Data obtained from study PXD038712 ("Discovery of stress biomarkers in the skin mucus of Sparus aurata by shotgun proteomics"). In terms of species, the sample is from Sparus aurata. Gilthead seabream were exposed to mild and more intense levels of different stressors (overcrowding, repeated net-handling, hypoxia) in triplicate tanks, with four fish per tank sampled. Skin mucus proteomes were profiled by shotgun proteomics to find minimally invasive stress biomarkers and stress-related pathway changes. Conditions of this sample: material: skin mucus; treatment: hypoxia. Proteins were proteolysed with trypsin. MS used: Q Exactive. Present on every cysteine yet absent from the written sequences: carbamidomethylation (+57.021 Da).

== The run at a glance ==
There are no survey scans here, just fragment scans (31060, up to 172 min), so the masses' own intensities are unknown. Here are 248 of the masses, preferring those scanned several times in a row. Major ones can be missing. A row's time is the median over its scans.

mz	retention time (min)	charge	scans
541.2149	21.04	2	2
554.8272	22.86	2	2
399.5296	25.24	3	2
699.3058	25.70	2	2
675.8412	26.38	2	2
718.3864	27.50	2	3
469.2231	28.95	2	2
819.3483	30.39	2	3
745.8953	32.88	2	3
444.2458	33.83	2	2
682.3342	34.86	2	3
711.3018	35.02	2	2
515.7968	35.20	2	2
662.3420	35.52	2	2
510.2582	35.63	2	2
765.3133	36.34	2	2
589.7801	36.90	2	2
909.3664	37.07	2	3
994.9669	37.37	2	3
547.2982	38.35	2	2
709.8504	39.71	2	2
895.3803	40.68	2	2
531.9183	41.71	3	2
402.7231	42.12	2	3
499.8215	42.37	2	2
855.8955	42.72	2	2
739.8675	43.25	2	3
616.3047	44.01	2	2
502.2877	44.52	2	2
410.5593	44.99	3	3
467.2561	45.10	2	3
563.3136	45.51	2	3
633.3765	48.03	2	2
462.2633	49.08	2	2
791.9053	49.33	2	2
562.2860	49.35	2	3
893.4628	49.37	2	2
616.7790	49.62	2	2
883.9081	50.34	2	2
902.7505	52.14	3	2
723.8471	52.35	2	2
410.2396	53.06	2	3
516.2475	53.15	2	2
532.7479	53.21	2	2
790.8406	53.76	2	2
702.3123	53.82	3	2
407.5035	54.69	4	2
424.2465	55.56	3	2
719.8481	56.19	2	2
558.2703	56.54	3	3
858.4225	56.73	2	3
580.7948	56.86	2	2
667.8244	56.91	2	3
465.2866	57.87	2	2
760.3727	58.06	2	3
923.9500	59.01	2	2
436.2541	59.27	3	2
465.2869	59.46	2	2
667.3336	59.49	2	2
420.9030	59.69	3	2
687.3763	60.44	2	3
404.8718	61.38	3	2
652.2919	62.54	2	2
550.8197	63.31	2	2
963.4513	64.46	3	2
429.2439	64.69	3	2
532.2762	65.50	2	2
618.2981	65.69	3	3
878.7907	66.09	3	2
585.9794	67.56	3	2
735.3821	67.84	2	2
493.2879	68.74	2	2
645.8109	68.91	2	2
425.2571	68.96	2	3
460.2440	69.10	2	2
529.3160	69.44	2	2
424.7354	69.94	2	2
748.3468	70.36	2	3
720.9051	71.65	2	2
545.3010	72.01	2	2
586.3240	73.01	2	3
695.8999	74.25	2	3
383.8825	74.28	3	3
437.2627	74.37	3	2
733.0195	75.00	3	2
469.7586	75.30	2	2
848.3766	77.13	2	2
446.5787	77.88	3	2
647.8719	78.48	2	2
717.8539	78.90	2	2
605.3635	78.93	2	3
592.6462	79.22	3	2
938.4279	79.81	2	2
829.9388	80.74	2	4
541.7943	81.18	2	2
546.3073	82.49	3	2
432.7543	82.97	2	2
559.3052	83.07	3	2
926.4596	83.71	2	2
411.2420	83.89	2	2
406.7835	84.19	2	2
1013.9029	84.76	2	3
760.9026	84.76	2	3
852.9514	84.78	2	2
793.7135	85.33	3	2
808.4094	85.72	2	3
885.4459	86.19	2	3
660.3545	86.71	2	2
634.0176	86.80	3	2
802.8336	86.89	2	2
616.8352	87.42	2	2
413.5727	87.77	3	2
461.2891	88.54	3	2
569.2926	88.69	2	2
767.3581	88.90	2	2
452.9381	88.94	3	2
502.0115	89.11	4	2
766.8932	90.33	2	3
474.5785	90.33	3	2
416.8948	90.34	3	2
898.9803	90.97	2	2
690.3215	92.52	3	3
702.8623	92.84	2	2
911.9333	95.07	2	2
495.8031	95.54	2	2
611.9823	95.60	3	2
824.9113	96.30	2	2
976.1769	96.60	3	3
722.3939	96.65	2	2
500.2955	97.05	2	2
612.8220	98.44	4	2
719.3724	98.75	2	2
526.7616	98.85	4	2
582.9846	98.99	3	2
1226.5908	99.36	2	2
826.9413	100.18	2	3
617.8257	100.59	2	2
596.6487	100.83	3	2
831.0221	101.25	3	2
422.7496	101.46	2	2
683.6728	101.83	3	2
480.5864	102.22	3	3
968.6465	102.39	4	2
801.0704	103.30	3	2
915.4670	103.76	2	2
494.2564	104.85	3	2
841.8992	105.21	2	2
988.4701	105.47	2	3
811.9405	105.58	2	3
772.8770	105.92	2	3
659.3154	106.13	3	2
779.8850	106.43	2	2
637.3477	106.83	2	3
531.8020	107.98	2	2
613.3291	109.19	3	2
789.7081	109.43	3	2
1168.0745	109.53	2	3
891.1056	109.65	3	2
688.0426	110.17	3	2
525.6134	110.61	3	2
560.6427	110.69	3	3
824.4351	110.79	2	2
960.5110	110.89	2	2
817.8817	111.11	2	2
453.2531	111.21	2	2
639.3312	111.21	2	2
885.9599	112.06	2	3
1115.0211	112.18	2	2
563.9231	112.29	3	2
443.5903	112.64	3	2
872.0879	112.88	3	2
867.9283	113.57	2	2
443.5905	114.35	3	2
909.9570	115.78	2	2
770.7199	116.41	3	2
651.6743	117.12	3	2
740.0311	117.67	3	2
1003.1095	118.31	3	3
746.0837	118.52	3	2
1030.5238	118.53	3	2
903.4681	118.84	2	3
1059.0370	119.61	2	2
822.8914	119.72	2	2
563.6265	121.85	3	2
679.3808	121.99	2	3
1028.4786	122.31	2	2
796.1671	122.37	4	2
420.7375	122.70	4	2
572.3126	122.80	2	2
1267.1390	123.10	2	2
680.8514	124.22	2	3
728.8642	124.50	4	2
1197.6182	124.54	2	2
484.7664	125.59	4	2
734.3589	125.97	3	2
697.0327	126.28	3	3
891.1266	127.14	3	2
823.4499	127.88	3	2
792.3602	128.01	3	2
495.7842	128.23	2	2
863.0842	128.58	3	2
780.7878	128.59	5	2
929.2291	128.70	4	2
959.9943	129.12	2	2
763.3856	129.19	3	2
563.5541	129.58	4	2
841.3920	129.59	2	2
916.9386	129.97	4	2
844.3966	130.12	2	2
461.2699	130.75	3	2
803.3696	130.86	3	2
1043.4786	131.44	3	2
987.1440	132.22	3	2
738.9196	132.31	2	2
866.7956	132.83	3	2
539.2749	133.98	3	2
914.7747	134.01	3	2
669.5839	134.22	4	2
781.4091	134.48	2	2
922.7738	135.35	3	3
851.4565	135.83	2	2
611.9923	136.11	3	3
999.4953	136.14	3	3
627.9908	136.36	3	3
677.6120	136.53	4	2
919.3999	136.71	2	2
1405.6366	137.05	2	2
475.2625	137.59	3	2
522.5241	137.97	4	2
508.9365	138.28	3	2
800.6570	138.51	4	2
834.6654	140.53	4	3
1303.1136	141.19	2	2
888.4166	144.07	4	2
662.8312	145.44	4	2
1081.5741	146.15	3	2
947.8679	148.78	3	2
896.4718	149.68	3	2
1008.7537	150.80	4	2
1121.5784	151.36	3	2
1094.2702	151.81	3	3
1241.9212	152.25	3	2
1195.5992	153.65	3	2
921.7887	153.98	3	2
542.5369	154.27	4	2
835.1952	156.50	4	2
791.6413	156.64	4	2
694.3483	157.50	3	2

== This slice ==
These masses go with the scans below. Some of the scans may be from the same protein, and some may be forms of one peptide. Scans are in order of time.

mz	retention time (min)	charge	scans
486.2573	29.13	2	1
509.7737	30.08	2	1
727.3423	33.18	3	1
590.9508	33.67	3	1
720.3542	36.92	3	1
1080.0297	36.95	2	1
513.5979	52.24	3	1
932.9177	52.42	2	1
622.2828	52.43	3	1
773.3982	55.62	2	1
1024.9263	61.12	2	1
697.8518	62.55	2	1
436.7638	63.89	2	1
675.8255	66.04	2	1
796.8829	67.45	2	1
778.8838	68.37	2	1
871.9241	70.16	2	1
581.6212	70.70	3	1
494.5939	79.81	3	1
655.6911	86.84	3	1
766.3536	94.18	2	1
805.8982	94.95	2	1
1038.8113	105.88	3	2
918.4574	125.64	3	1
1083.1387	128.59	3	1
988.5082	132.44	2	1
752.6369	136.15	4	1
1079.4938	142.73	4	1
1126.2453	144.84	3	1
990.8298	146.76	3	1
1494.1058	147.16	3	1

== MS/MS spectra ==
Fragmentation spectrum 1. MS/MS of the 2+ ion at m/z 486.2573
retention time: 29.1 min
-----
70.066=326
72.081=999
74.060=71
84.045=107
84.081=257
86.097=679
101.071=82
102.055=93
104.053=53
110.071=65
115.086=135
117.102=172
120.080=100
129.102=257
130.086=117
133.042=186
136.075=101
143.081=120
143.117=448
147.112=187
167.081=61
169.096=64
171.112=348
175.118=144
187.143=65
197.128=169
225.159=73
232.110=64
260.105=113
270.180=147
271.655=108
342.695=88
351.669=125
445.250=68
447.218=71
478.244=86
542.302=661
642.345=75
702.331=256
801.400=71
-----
Peak labels: 175.12 [y1 +R], 445.25 [y5], 542.30 [y6 +P], 271.66 [y6^2], 702.33 [y7 +C], 351.67 [y7^2], 801.40 [y8 +V], 171.11 [b2 +GL], 270.18 [b3 +V], 143.12 [a2], 115.09 [int. AA-28], 143.08 [int. AA], 169.10 [int. PA], 232.11 [int. VC-28], 260.11 [int. VC], 70.07 [imm P], 72.08 [imm V], 86.10 [imm L/I], 133.04 [imm C(cam)]
Candidate peptides:
1. GLVCPAAGAR | 99%
Protein: Phosphoribosylformylglycinamidine synthase (PFAS, A0A671VX58)

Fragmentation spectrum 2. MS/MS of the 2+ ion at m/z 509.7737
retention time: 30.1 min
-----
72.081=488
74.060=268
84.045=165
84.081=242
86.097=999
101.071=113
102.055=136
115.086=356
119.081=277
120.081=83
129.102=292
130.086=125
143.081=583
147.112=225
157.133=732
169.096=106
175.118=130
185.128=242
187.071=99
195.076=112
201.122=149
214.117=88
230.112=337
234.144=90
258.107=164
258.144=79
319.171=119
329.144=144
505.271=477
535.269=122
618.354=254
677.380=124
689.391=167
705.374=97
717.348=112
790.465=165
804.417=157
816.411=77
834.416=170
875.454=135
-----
Peak labels: 147.11 [y1 +K], 535.27 [y5], 705.37 [y7 +GI], 834.42 [y8 +E], 185.13 [b2 +AI], 129.10 [y1-18], 130.09 [y1-17], 258.14 [y2-18], 816.41 [y8-18], 157.13 [a2], 74.06 [imm T], 84.05 [imm E-18], 84.08 [imm K-17], 86.10 [imm L/I], 102.06 [imm E]
Candidate peptides:
1. AIEGIGTTEK | 90%
Protein: Annexin (ANXA3, A0A671XHX9)

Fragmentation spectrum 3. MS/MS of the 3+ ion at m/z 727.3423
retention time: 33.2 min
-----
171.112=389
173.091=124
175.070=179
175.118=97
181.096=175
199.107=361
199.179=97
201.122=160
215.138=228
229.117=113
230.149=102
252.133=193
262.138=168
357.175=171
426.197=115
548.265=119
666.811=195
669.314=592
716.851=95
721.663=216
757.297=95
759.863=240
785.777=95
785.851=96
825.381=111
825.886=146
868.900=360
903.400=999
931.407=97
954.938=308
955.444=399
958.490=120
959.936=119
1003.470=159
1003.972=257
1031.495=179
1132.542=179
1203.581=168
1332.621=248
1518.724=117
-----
Peak labels: 262.14 [y2 +DK], 548.27 [y5 +SAQ], 903.40 [y8 +PEE], 1031.50 [y9 +K], 1132.54 [y10 +T], 1203.58 [y11 +A], 1332.62 [y12 +E], 666.81 [y12^2], 1518.72 [y14 +SV], 759.86 [y14^2], 825.38 [y15^2 +M], 868.90 [y16^2 +S], 954.94 [y18^2 +TA], 1003.47 [y19^2 +P], 669.31 [y19^3], 175.07 [b2 +SS], 959.94 [b19^2], 426.20 [b5-18], 721.66 [parent-17^3], 171.11 [int. PT-28], 173.09 [int. TA], 181.10 [int. PT-18], 199.11 [int. PT], 201.12 [int. VE-28], 229.12 [int. VE], 230.15 [int. TK], 357.18 [int. SPTA], 825.89 [y15^2 iso1], 955.44 [y18^2 iso1], 1003.97 [y19^2 iso1]
Candidate peptides:
1. SSPTASMSVEATKPEESAQDK | 99%
Protein: E3 ubiquitin-protein ligase (UBR1, A0A671W4F3)

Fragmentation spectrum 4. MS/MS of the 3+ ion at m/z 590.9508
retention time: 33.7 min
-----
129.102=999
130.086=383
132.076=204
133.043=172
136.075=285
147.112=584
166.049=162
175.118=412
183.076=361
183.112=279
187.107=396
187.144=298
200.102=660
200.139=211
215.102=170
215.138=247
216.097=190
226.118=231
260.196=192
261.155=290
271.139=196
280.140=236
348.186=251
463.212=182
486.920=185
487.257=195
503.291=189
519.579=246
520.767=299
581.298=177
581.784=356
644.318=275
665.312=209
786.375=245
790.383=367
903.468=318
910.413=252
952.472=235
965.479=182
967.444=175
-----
Peak labels: 147.11 [y1 +K], 261.16 [y2 +N], 348.19 [y3 +S], 463.21 [y4 +D], 665.31 [y11^2], 786.38 [y13^2 +LE], 200.10 [b2 +AQ], 129.10 [y1-18], 130.09 [y1-17], 280.14 [y5-17^2], 183.08 [b2-17], 133.04 [imm C(cam)]
Candidate peptides:
1. AQLESCHQQLLDSNK | 90%
Protein: Myosin phosphatase Rho interacting protein (LOC115570930, A0A671V704)

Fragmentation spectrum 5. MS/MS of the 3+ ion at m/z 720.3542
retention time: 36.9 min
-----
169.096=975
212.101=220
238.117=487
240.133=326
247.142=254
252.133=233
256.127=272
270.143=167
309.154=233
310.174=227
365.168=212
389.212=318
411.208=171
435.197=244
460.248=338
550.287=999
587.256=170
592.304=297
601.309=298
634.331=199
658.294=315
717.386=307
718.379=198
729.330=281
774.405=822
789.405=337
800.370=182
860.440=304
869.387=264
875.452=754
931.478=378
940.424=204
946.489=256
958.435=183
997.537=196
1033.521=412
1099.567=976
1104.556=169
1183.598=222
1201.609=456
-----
Peak labels: 389.21 [y4], 460.25 [y5 +A], 717.39 [y8 +GSI], 774.41 [y9 +G], 875.45 [y10 +T], 946.49 [y11 +A], 1033.52 [y12 +S], 1104.56 [y13 +A], 1201.61 [y14 +P], 601.31 [y14^2], 587.26 [b5], 658.29 [b6 +A], 729.33 [b7 +A], 800.37 [b8 +A], 958.44 [b10 +SA], 1183.60 [y14-18], 592.30 [y14-18^2], 869.39 [b9-18], 940.42 [b10-18], 169.10 [int. AP], 238.12 [int. SAP-18], 240.13 [int. APA], 256.13 [int. SAP]
Candidate peptides:
1. MAQQQAAASAPASATGGSIAGNAK | 99%
Protein: TBL1X/Y related 1 (tbl1xr1a, A0A671UYE8)

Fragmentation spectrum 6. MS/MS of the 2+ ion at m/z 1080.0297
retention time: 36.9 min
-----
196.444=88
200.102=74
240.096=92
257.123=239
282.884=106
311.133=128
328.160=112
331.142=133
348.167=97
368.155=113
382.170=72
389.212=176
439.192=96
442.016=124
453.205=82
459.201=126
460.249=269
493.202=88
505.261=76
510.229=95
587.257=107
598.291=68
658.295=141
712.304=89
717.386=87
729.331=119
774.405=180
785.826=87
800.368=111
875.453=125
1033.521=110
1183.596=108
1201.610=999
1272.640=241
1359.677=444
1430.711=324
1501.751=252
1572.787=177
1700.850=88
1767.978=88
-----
The same neutral mass as scan 5, at another charge and at about the same time. The peaks in common include scan 5's b8, y4, y5, y8, y9, y10, y12 and y14.
Peak labels: 389.21 [y4], 460.25 [y5 +A], 717.39 [y8 +GSI], 774.41 [y9 +G], 875.45 [y10 +T], 1033.52 [y12 +SA], 1201.61 [y14 +PA], 1272.64 [y15 +A], 1359.68 [y16 +S], 1430.71 [y17 +A], 1501.75 [y18 +A], 1572.79 [y19 +A], 1700.85 [y20 +Q], 331.14 [b3 +MAQ], 459.20 [b4 +Q], 587.26 [b5 +Q], 658.30 [b6 +A], 729.33 [b7 +A], 800.37 [b8 +A], 1183.60 [y14-18], 712.30 [b7-17], 200.10 [int. AQ], 257.12 [int. QQ], 328.16 [int. AQQ]
Candidate peptides:
1. MAQQQAAASAPASATGGSIAGNAK | 99%
Protein: TBL1X/Y related 1 (tbl1xr1a, A0A671UYE8)

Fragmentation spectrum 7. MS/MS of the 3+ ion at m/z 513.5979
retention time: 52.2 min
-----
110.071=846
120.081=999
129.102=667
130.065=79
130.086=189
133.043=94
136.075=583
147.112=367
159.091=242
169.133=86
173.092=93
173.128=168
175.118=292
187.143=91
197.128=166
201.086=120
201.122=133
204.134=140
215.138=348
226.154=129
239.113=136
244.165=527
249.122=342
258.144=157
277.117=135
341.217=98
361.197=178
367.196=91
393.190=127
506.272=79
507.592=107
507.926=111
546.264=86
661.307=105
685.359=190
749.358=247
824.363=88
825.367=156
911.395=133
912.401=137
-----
Peak labels: 147.11 [y1 +K], 244.17 [y2 +P], 393.19 [y6^2], 239.11 [b2 +HT], 129.10 [y1-18], 130.09 [y1-17], 226.15 [y2-18], 546.26 [b9-18^2], 507.59 [parent-18^3], 507.93 [parent-17^3], 110.07 [imm H], 136.08 [imm Y], 159.09 [imm W]
Candidate peptides:
1. HTVYPRPEEWPK | 90%
Protein: DNA-directed RNA polymerase II subunit RPB3 (POLR2C, A0A671WLV4)

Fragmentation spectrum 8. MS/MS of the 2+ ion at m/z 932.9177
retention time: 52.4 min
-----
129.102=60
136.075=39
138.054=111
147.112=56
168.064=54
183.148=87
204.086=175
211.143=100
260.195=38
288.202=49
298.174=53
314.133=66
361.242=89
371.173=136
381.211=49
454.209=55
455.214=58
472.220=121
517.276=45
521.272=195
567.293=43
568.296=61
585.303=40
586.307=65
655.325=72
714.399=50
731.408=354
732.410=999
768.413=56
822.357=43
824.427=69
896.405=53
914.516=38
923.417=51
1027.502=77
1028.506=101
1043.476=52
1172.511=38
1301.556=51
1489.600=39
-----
Peak labels: 147.11 [y1 +K], 896.41 [y8], 1043.48 [y9 +F], 1172.51 [y10 +E], 1301.56 [y11 +E], 314.13 [b3 +SPE], 822.36 [b7], 1489.60 [b13], 129.10 [y1-18], 136.08 [imm Y]
Candidate peptides:
1. SPELHEEFGYNADTQK | 90%
Protein: ADP-ribosylation factor interacting protein 1 (arfaptin 1) (ARFIP1, A0A671XL73)

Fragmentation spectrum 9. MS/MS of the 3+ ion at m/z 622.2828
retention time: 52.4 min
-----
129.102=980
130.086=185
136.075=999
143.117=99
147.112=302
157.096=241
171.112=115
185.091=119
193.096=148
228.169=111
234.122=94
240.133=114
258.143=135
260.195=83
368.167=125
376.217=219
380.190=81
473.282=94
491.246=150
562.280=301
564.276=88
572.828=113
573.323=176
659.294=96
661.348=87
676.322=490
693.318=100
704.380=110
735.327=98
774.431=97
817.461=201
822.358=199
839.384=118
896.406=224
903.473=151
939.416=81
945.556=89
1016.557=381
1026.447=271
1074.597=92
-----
The same neutral mass as scan 8, in a different charge state and at about the same time. Shared peaks include that scan's b7, y1 and y8.
Peak labels: 147.11 [y1 +K], 376.22 [y3 +TQ], 491.25 [y4 +D], 562.28 [y5 +A], 676.32 [y6 +N], 839.38 [y7 +Y], 896.41 [y8 +G], 185.09 [b2 +SP], 564.28 [b5 +ELH], 693.32 [b6 +E], 822.36 [b7 +E], 1026.45 [b9 +FG], 129.10 [y1-18], 130.09 [y1-17], 258.14 [y2-17], 659.29 [y6-17], 157.10 [a2], 380.19 [int. ELH], 735.33 [int. PELHEE], 136.08 [imm Y]
Candidate peptides:
1. SPELHEEFGYNADTQK | 99%
Protein: ADP-ribosylation factor interacting protein 1 (arfaptin 1) (ARFIP1, A0A671XL73)

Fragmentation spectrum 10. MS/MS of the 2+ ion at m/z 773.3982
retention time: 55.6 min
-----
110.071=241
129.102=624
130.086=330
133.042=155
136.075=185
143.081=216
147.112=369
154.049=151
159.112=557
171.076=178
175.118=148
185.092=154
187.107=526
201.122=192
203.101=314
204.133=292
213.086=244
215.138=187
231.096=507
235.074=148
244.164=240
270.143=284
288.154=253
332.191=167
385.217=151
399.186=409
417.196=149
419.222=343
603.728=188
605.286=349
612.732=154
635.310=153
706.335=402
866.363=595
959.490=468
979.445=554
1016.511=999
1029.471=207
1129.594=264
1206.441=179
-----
Peak labels: 147.11 [y1 +K], 385.22 [y3 +TH], 635.31 [y5 +SY], 959.49 [y8 +PNL], 1016.51 [y9 +G], 1129.59 [y10 +L], 187.11 [b2 +SV], 288.15 [b3 +T], 417.20 [b4 +E], 129.10 [y1-18], 130.09 [y1-17], 270.14 [b3-18], 399.19 [b4-18], 159.11 [a2], 201.12 [int. VT], 203.10 [int. TE-28], 213.09 [int. TE-18], 231.10 [int. TE], 110.07 [imm H], 136.08 [imm Y]
Candidate peptides:
1. SVTELGPNLSYTHK | 99%
Protein: Zgc:152891 (zgc:152891, A0A671UZ76)

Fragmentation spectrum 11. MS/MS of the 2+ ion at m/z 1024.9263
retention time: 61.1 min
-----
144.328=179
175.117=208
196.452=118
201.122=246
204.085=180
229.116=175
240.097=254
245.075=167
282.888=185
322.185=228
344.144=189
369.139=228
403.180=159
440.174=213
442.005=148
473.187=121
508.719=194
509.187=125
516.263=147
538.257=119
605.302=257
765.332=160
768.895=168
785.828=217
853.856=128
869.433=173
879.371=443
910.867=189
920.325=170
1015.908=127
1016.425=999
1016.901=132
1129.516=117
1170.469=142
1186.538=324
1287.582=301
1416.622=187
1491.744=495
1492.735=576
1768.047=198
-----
Peak labels: 175.12 [y1 +R], 322.19 [y2 +F], 605.30 [y5 +GPE], 765.33 [y6 +C], 879.37 [y7 +N], 1016.43 [y8 +H], 508.72 [y8^2], 1129.52 [y9 +I], 1186.54 [y10 +G], 1287.58 [y11 +T], 1416.62 [y12 +E], 910.87 [y15^2 +DEC], 229.12 [b2 +DI], 344.14 [b3 +D], 473.19 [b4 +E], 920.33 [b8], 1170.47 [b10 +IH], 201.12 [a2], 1015.91 [parent-18^2], 245.08 [int. DE]
Candidate peptides:
1. DIDECETGIHNCGPEFR | 99%
Protein: Fibulin-1 (FBLN1, A0A671YYH7)

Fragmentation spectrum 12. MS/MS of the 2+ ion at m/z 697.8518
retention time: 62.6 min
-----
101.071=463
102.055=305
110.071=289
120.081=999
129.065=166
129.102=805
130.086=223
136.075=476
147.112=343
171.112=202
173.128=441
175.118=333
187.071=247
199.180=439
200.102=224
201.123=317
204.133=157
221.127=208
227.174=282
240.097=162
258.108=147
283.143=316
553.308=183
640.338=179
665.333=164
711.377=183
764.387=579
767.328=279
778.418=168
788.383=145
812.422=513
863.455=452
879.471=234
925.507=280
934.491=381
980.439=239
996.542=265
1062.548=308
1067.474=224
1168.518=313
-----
Peak labels: 175.12 [y1 +R], 767.33 [y6], 980.44 [y9 +GGV], 1067.47 [y10 +S], 1168.52 [y11 +T], 227.17 [b2 +LL], 199.18 [a2], 102.06 [imm E], 120.08 [imm F]
Candidate peptides:
1. LLTSGGVSDENFR | 90%
Protein: Translation initiation factor eIF2B subunit beta (EIF2B2, A0A671UZA7)
Likely interfering peptide: DAFGAAVSQSSVTR [z=2] - 187.07 [b2], 764.39 [y7], 863.46 [y8], 934.49 [y9], 1062.55 [y11]

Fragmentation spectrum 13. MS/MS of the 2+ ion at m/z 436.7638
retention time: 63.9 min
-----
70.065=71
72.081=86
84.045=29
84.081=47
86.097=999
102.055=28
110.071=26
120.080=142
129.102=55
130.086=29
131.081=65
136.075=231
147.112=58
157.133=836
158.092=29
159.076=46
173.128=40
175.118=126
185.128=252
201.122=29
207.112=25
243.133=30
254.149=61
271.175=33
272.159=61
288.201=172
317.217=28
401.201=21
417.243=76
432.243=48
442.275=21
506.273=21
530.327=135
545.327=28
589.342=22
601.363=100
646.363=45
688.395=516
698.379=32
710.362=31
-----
Peak labels: 175.12 [y1 +R], 288.20 [y2 +I], 417.24 [y3 +E], 530.33 [y4 +L], 601.36 [y5 +A], 159.08 [b2 +TG], 272.16 [b3 +I], 158.09 [y1-17], 271.18 [y2-17], 254.15 [b3-18], 131.08 [a2], 157.13 [int. IA-28], 185.13 [int. IA], 243.13 [int. LE], 84.05 [imm E-18], 86.10 [imm L/I], 102.06 [imm E]
Candidate peptides:
1. TGIALEIR | 99%
Protein: Autophagy related 2B (ATG2B, A0A671U812)

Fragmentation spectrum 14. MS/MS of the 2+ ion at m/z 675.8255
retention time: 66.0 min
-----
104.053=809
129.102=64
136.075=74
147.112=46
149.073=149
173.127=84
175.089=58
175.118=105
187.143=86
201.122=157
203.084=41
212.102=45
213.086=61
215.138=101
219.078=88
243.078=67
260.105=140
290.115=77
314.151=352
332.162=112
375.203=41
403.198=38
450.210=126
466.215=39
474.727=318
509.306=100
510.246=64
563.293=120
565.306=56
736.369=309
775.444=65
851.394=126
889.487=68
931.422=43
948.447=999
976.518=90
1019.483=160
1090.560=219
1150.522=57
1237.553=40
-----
Peak labels: 175.12 [y1 +R], 565.31 [y5], 736.37 [y7 +GN], 851.39 [y8 +D], 948.45 [y9 +P], 474.73 [y9^2], 1019.48 [y10 +A], 510.25 [y10^2], 1150.52 [y11 +M], 1237.55 [y12 +S], 201.12 [b2 +LS], 332.16 [b3 +M], 403.20 [b4 +A], 931.42 [y9-17], 466.22 [y9-17^2], 314.15 [b3-18], 173.13 [a2], 375.20 [a4], 175.09 [int. MA-28], 203.08 [int. MA], 213.09 [int. PD], 219.08 [int. SM], 290.12 [int. SMA], 104.05 [imm M], 136.08 [imm Y]
Candidate peptides:
1. LSMAPDGNGGLYR | 99%
Protein: UDP-N-acetylhexosamine pyrophosphorylase (UAP1, A0A671W0J6)

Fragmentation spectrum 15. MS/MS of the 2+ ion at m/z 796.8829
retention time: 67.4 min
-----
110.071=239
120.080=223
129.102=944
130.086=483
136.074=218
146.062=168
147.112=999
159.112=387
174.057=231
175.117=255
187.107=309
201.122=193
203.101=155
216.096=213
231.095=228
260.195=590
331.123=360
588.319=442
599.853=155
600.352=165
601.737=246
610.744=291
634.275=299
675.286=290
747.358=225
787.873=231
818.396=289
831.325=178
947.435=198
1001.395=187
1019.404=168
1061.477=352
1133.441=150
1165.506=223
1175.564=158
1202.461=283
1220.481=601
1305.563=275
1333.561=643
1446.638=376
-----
Peak labels: 147.11 [y1 +K], 260.20 [y2 +L], 588.32 [y11^2], 174.06 [b1 +[+42.0106]-M], 831.33 [b7], 1019.40 [b9 +ST], 1133.44 [b10 +N], 1220.48 [b11 +S], 610.74 [b11^2], 1333.56 [b12 +L], 1446.64 [b13 +L], 129.10 [y1-18], 130.09 [y1-17], 1001.40 [b9-18], 1202.46 [b11-18], 601.74 [b11-18^2], 146.06 [a1], 1305.56 [a12], 787.87 [parent-18^2], 201.12 [int. SL], 216.10 [int. TN]
Candidate peptides:
1. [+42.0106]-MEDGREASTNSLLK | 99%
Protein: Conserved oligomeric Golgi complex subunit 5 (COG5, A0A671VF63)

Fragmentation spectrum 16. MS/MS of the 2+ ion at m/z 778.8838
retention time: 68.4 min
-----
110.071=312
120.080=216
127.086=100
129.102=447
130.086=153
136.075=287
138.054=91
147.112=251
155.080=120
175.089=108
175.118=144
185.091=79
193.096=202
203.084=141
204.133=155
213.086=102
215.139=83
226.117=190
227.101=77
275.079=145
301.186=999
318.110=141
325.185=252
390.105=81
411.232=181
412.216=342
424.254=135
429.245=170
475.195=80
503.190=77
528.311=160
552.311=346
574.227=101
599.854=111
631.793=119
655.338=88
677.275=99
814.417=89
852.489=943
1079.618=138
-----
Peak labels: 147.11 [y1 +K], 204.13 [y2 +G], 301.19 [y3 +P], 429.25 [y4 +Q], 528.31 [y5 +V], 852.49 [y8 +PQV], 1079.62 [y11 +GGL], 203.08 [b2 +MA], 318.11 [b3 +D], 129.10 [y1-18], 130.09 [y1-17], 411.23 [y4-18], 412.22 [y4-17], 175.09 [a2], 127.09 [int. PG-28], 155.08 [int. PG], 226.12 [int. PQ], 275.08 [int. CGG], 325.19 [int. PQV], 390.11 [int. DCGG], 424.25 [int. PQVV], 552.31 [int. PQVVQ]
Candidate peptides:
1. MADCGGLPQVVQPGK | 99%
Protein: Ndrg family member 3a (NDRG3, A0A671VM70)

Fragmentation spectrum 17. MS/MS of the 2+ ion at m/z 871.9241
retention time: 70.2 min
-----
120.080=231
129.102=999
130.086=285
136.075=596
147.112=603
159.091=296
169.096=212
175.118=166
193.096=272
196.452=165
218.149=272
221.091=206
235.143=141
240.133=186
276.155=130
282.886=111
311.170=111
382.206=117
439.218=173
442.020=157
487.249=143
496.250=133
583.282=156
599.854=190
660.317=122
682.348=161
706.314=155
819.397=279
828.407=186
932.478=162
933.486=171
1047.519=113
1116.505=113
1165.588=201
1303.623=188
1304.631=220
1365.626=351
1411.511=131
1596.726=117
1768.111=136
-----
Peak labels: 147.11 [y1 +K], 496.25 [y4 +PHD], 583.28 [y5 +S], 682.35 [y6 +V], 1165.59 [y11], 1596.73 [b14], 129.10 [y1-18], 130.09 [y1-17], 235.14 [a2], 136.08 [imm Y], 159.09 [imm W]
Candidate peptides:
1. VYWENGAQIVSPHDK | 90%
Protein: Phosphoglucomutase 2 (PGM2, A0A671TY70)
Likely interfering peptide: DRAEAYILNQEYEK [z=2] - 276.16 [y2], 439.22 [y3], 706.31 [b6], 819.40 [b7], 932.48 [b8], 1303.62 [b11]

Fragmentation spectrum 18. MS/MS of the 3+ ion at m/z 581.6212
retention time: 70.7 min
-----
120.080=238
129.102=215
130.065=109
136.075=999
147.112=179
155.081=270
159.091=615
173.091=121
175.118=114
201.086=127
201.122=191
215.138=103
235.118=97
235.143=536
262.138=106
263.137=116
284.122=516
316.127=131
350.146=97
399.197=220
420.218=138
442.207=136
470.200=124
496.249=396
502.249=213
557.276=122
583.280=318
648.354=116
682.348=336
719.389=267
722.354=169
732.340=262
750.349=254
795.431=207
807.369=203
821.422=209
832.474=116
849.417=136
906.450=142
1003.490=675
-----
Same neutral mass as scan 17, in a different charge state. Shared peaks include that scan's y1, y4, y5 and y6.
Peak labels: 147.11 [y1 +K], 262.14 [y2 +D], 399.20 [y3 +H], 496.25 [y4 +P], 583.28 [y5 +S], 682.35 [y6 +V], 795.43 [y7 +I], 263.14 [b2 +VY], 129.10 [y1-18], 732.34 [y13-17^2], 235.14 [a2], 235.12 [int. PH], 316.13 [int. WE], 350.15 [int. YW], 136.08 [imm Y], 159.09 [imm W]
Candidate peptides:
1. VYWENGAQIVSPHDK | 99%
Protein: Phosphoglucomutase 2 (PGM2, A0A671TY70)

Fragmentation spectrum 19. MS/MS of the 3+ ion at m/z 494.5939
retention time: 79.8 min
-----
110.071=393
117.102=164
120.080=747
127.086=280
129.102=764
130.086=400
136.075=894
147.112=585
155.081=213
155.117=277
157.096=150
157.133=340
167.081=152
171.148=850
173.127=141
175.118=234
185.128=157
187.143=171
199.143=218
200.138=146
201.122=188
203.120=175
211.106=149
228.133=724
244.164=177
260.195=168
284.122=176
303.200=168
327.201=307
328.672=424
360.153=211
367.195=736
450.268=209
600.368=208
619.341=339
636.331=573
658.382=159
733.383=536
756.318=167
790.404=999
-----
Peak labels: 147.11 [y1 +K], 303.20 [y3 +GV], 450.27 [y4 +F], 636.33 [y6 +GE], 733.38 [y7 +P], 367.20 [y7^2], 790.40 [y8 +G], 228.13 [b2 +VQ], 327.20 [b3 +V], 129.10 [y1-18], 130.09 [y1-17], 211.11 [b2-17], 200.14 [a2], 127.09 [int. GP-28], 155.08 [int. GP], 157.10 [int. GV], 284.12 [int. PGE], 120.08 [imm F], 136.08 [imm Y]
Candidate peptides:
1. VQVYTTGPGEFGVK | 99%
Protein: Beta-2-microglobulin (LOC115595308, A0A671TNM3)

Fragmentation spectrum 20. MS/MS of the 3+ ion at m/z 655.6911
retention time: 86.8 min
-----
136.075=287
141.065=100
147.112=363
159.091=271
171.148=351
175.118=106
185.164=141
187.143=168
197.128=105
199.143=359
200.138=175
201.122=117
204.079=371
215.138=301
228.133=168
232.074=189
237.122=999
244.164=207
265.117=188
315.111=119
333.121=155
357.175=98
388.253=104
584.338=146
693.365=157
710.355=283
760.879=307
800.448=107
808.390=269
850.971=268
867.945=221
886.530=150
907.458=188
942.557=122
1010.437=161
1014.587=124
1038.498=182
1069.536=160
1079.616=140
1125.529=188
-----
Peak labels: 147.11 [y1 +K], 942.56 [y9], 1079.62 [y10 +H], 800.45 [y15^2], 850.97 [y16^2 +T], 265.12 [b2 +TY], 200.14 [y2-18], 201.12 [y2-17], 237.12 [a2], 136.08 [imm Y]
Candidate peptides:
1. TYTAQAIHHAVIAEQLAK | 90%
Protein: Conserved oligomeric Golgi complex subunit 5 (COG5, A0A671VF63)

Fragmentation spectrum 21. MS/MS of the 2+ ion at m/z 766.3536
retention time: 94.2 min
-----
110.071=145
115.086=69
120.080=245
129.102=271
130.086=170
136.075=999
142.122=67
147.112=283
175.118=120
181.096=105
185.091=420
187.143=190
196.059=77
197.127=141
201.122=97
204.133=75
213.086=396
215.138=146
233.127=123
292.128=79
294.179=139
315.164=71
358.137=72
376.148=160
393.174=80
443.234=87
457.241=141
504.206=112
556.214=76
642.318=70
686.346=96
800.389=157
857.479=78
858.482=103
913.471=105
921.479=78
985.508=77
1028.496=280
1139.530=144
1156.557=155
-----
Peak labels: 147.11 [y1 +K], 294.18 [y2 +F], 457.24 [y3 +Y], 686.35 [y5 +TQ], 800.39 [y6 +N], 913.47 [y7 +I], 1028.50 [y8 +D], 1156.56 [y9 +Q], 213.09 [b2 +DP], 376.15 [b3 +Y], 504.21 [b4 +Q], 129.10 [y1-18], 130.09 [y1-17], 1139.53 [y9-17], 358.14 [b3-18], 185.09 [a2], 292.13 [int. YQ], 393.17 [int. TQY], 120.08 [imm F], 136.08 [imm Y]
Candidate peptides:
1. DPYQDINTQYFK | 99%
Protein: Phosphoglucomutase 2 (PGM2, A0A671TY70)

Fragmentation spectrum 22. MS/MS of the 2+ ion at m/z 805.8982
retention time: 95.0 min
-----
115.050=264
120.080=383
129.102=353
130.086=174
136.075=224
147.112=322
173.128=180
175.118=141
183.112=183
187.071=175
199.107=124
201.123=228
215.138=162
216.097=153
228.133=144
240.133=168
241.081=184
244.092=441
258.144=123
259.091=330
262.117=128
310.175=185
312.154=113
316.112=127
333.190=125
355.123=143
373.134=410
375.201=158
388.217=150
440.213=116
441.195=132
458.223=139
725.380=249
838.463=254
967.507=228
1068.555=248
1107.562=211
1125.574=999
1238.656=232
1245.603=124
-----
Peak labels: 147.11 [y1 +K], 310.18 [y2 +Y], 725.38 [y6], 838.46 [y7 +L], 967.51 [y8 +E], 1068.56 [y9 +T], 1125.57 [y10 +G], 1238.66 [y11 +L], 115.05 [b2 +GG], 244.09 [b3 +E], 373.13 [b4 +E], 129.10 [y1-18], 130.09 [y1-17], 1107.56 [y10-18], 355.12 [b4-18], 216.10 [a3], 173.13 [int. LS-28], 183.11 [int. LS-18], 187.07 [int. GE], 201.12 [int. LS], 215.14 [int. TL], 241.08 [int. EE-18], 259.09 [int. EE], 316.11 [int. GEE], 136.08 [imm Y]
Candidate peptides:
1. GGEELGTELSNTLYK | 99%
Protein: Exosome component 7 (EXOSC7, A0A671XDA2)

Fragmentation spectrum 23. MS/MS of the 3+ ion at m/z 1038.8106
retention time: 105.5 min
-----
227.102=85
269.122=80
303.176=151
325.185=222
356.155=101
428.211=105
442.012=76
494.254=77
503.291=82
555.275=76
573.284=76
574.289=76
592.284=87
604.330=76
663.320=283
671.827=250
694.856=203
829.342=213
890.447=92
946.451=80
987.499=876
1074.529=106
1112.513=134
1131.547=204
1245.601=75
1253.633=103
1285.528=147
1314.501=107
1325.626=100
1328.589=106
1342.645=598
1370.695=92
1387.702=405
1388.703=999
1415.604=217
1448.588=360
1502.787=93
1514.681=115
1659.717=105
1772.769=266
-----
Peak labels: 592.28 [y5], 663.32 [y6 +A], 890.45 [y9 +GGI], 987.50 [y10 +P], 494.25 [y10^2], 1074.53 [y11 +S], 1131.55 [y12 +G], 1245.60 [y13 +N], 1342.65 [y14 +P], 671.83 [y14^2], 829.34 [b7], 1285.53 [b11], 1448.59 [b12 +Y], 1772.77 [b15 +PLN], 1325.63 [y14-17], 269.12 [int. PNG], 325.19 [int. PLN], 356.16 [int. PNGS]
Candidate peptides:
1. YLDDQGHPTEEYPLNPNGSPGGIAGLCSR | 90%
Protein: Phosphoribosylformylglycinamidine synthase (PFAS, A0A671VX58)

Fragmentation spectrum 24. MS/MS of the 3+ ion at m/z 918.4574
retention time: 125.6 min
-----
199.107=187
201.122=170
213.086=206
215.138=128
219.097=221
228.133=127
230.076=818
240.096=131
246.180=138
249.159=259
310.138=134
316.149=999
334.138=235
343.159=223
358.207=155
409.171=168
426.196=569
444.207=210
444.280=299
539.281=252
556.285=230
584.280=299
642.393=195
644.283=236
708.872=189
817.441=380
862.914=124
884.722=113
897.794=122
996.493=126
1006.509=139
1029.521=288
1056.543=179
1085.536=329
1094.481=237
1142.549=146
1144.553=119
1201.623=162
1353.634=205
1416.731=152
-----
Peak labels: 246.18 [y2 +VK], 444.28 [y4 +PT], 817.44 [y7 +PEF], 1029.52 [y9 +PD], 1144.55 [y10 +D], 1085.54 [y19^2], 334.14 [b3 +AFD], 584.28 [b5 +LH], 996.49 [b9], 1353.63 [b12 +VEE], 862.91 [b15^2 +QKD], 539.28 [b10-18^2], 556.29 [a5], 310.14 [int. PDP]
Candidate peptides:
1. AFDLHPPFAVEEQKDPDPEFPTVK | 90%
Protein: Phosphoglucomutase 2 (PGM2, A0A671TY70)

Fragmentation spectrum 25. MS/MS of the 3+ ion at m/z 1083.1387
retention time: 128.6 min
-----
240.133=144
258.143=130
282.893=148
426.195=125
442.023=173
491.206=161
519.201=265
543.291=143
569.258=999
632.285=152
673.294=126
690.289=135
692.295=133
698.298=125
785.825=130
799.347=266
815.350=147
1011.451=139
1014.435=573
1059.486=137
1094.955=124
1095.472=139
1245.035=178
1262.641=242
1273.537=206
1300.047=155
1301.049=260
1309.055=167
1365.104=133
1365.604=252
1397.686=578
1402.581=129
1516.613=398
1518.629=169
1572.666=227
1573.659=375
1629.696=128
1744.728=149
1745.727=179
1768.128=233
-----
Peak labels: 569.26 [y4], 698.30 [y5 +E], 799.35 [y6 +T], 1014.44 [y8 +SQ], 1273.54 [y10 +CV], 1402.58 [y11 +E], 1516.61 [y12 +N], 1629.70 [y13 +I], 815.35 [y13^2], 1744.73 [y14 +D], 1094.96 [y18^2], 1365.10 [y23^2], 519.20 [b5], 632.29 [b6 +I], 1059.49 [b10], 1300.05 [y22-17^2], 491.21 [a5], 543.29 [int. PGFIQ], 1365.60 [y23^2 iso1], 1745.73 [y14 iso1]
Candidate peptides:
1. CGPGFIQDALGNCIDINECVSQTEPCHR | 90%
Protein: Fibulin-1 (FBLN1, A0A671YYH7)

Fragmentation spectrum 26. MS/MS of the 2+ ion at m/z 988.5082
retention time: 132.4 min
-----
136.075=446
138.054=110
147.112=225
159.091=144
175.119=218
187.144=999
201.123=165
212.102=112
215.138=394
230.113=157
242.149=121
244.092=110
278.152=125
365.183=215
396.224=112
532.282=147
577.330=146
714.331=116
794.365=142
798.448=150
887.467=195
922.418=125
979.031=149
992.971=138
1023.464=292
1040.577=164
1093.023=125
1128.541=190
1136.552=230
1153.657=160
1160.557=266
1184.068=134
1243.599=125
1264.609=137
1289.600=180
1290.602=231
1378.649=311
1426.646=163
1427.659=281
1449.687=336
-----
Peak labels: 175.12 [y1 +R], 532.28 [y4 +QTQ], 794.37 [y6 +MM], 922.42 [y7 +Q], 1023.46 [y8 +T], 1136.55 [y9 +L], 1264.61 [y10 +Q], 1378.65 [y11 +N], 1449.69 [y12 +A], 396.22 [b4-18]
Candidate peptides:
1. LAQTLANQLTQMMQTQR | 99%
Protein: ADP-ribosylation factor interacting protein 1 (arfaptin 1) (ARFIP1, A0A671XL73)
Likely interfering peptide: TLSSSTQASIEIDSLHEGTDFYTSITR [z=3] - 215.14 [b2], 577.33 [y5], 1160.56 [y10], 1289.60 [y11], 1426.65 [y12]

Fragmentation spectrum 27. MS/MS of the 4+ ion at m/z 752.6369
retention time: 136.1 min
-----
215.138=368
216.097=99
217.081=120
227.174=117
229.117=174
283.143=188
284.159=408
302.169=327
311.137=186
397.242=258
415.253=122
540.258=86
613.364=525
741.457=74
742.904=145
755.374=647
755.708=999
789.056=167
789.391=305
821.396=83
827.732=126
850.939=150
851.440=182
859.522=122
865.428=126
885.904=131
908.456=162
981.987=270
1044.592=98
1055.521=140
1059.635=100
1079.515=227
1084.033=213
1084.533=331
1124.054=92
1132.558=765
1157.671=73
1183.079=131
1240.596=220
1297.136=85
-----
Peak labels: 613.36 [y5], 741.46 [y6 +K], 742.90 [y12^2], 850.94 [y14^2 +TD], 908.46 [y15^2 +D], 981.99 [y16^2 +F], 1055.52 [y17^2 +F], 1084.03 [y18^2 +G], 1132.56 [y19^2 +P], 755.37 [y19^3], 1183.08 [y20^2 +T], 789.06 [y20^3], 1240.60 [y21^2 +D], 1297.14 [y22^2 +I], 302.17 [b3 +SIT], 415.25 [b4 +L], 1124.05 [y19-17^2], 284.16 [b3-18], 397.24 [b4-18], 215.14 [int. IT], 217.08 [int. DT], 227.17 [int. LI], 229.12 [int. ID], 755.71 [y19^3 iso1], 789.39 [y20^3 iso1], 851.44 [y14^2 iso1], 1084.53 [y18^2 iso1]
Candidate peptides:
1. SITLIDTPGFFDTDRSEEELKPEIVR | 99%
Protein: a variant or close relative of GTPase IMAP family member 7-like (LOC115589392, A0A671UQ16)

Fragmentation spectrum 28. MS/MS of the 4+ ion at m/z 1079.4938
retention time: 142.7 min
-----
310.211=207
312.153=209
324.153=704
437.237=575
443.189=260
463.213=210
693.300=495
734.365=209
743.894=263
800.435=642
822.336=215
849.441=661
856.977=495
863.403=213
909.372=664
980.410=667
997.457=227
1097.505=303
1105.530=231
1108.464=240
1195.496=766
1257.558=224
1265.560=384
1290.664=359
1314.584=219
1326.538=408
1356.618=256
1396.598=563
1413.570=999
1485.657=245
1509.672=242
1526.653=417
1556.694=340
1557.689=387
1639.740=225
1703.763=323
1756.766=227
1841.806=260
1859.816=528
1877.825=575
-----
Peak labels: 1257.56 [b10], 1356.62 [b11 +V], 1485.66 [b12 +E], 1556.69 [b13 +A], 1703.76 [b14 +F], 1877.83 [b16 +SS], 1859.82 [b16-18], 1557.69 [b13 iso1]
Candidate peptides:
1. INDEMFEQLHVEAFSSPPELPDVMKPQDSGSTANEQAVQ | 60%
2. none of these | 40%
Protein: Elongin-B (ELOB, A0A671YSA9), if the peptide is right

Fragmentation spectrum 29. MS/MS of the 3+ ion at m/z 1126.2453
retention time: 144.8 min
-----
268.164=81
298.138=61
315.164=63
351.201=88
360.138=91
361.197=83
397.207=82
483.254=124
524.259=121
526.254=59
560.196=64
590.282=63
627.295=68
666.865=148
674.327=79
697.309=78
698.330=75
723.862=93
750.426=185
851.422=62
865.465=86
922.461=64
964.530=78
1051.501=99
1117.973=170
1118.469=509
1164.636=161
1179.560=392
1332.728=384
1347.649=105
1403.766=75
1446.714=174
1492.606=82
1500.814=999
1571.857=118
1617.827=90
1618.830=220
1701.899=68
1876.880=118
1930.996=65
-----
Peak labels: no ion series assigned
Candidate peptides: unknown

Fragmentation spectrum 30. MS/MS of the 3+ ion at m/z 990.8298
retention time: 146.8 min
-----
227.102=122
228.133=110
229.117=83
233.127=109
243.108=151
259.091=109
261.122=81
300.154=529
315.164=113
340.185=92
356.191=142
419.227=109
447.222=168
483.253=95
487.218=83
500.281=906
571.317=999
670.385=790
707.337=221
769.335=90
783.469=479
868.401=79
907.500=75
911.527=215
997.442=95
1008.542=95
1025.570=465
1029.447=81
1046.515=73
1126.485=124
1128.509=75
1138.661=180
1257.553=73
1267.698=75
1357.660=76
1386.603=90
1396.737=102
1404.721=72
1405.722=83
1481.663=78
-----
Peak labels: 500.28 [y4], 571.32 [y5 +A], 670.39 [y6 +V], 783.47 [y7 +L], 911.53 [y8 +Q], 1025.57 [y9 +N], 1138.66 [y10 +I], 1267.70 [y11 +E], 1396.74 [y12 +E], 300.15 [b3 +AEV], 447.22 [b4 +F], 707.34 [b6 +PY], 1046.52 [b9 +PEI], 483.25 [y4-17], 1008.54 [y9-17], 419.23 [a4], 227.10 [int. PE], 228.13 [int. IN], 229.12 [int. EV], 233.13 [int. PY-28], 243.11 [int. NQ], 259.09 [int. EE], 261.12 [int. PY], 340.19 [int. PEI], 356.19 [int. INQ], 487.22 [int. PYPE]
Candidate peptides:
1. AEVFPYPEIGNEEVEEINQLVAPVER | 99%
Protein: Complex I assembly factor ACAD9, mitochondrial (ACAD9, A0A671WD65)

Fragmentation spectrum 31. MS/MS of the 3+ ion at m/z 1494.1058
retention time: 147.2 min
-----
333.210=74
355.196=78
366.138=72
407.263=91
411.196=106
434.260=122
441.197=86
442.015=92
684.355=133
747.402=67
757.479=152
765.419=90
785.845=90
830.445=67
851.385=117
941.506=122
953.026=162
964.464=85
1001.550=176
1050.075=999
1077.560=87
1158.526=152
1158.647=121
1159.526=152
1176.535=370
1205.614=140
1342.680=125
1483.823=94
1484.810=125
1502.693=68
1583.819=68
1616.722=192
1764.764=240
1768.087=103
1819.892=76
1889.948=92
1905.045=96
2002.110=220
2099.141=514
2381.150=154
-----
Peak labels: no ion series assigned
Candidate peptides: unidentified

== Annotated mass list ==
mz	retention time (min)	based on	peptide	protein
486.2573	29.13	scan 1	GLVCPAAGAR	PFAS
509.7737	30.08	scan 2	AIEGIGTTEK	ANXA3
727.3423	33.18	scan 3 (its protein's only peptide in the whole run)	SSPTASMSVEATKPEESAQDK	UBR1 (rests on one peptide)
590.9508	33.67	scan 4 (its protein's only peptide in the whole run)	AQLESCHQQLLDSNK	Myosin phosphatase Rho interacting protein (A0A671V704) (rests on one peptide)
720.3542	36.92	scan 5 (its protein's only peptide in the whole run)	MAQQQAAASAPASATGGSIAGNAK	tbl1xr1a (rests on one peptide)
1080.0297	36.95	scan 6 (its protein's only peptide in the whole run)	MAQQQAAASAPASATGGSIAGNAK	tbl1xr1a (rests on one peptide)
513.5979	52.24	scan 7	HTVYPRPEEWPK	POLR2C
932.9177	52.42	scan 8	SPELHEEFGYNADTQK	ARFIP1
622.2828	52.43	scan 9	SPELHEEFGYNADTQK	ARFIP1
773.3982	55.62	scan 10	SVTELGPNLSYTHK	Zgc:152891 (A0A671UZ76)
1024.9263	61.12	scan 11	DIDECETGIHNCGPEFR	FBLN1
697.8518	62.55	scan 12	LLTSGGVSDENFR	EIF2B2
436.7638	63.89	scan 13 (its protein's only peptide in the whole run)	TGIALEIR	ATG2B (rests on one peptide)
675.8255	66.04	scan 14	LSMAPDGNGGLYR	UAP1
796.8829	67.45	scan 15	[+42.0106]-MEDGREASTNSLLK	COG5
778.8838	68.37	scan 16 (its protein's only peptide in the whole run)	MADCGGLPQVVQPGK	NDRG3 (rests on one peptide)
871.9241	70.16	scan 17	VYWENGAQIVSPHDK	PGM2
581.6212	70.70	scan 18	VYWENGAQIVSPHDK	PGM2
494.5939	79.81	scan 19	VQVYTTGPGEFGVK	Beta-2-microglobulin (A0A671TNM3)
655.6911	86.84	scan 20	TYTAQAIHHAVIAEQLAK	COG5
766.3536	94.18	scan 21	DPYQDINTQYFK	PGM2
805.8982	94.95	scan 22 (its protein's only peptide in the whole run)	GGEELGTELSNTLYK	EXOSC7 (rests on one peptide)
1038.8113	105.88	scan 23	YLDDQGHPTEEYPLNPNGSPGGIAGLCSR	PFAS
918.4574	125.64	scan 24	AFDLHPPFAVEEQKDPDPEFPTVK	PGM2
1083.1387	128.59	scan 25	CGPGFIQDALGNCIDINECVSQTEPCHR	FBLN1
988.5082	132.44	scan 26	LAQTLANQLTQMMQTQR	ARFIP1
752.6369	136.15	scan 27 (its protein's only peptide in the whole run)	SITLIDTPGFFDTDRSEEELKPEIVR	a variant or close relative of GTPase IMAP family member 7-like (A0A671UQ16) (rests on one peptide)
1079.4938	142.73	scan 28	INDEMFEQLHVEAFSSPPELPDVMKPQDSGSTANEQAVQ (uncertain)	ELOB, if the peptide is right
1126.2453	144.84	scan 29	unassigned	-
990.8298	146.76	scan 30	AEVFPYPEIGNEEVEEINQLVAPVER	ACAD9
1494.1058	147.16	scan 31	unassigned	-

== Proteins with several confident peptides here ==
- Scans 1 and 23: 2 peptides of Phosphoribosylformylglycinamidine synthase (PFAS, A0A671VX58). These scans cover residues 787-796 and 1303-1331 of its 1382 residues.
- Scans 8, 9 and 26: 2 peptides of ADP-ribosylation factor interacting protein 1 (arfaptin 1) (ARFIP1, A0A671XL73). These scans cover residues 312-328 and 341-356 of its 507 residues.
- Scans 11 and 25: 2 peptides of Fibulin-1 (FBLN1, A0A671YYH7). These scans cover residues 249-265 and 281-308 of its 678 residues.
- Scans 15 and 20: 2 peptides of Conserved oligomeric Golgi complex subunit 5 (COG5, A0A671VF63). These scans cover residues 1-14 and 30-47 of its 815 residues.
- Scans 17, 18, 21 and 24: 3 peptides of Phosphoglucomutase 2 (PGM2, A0A671TY70). These scans cover residues 191-205, 235-246 and 284-307 of its 628 residues.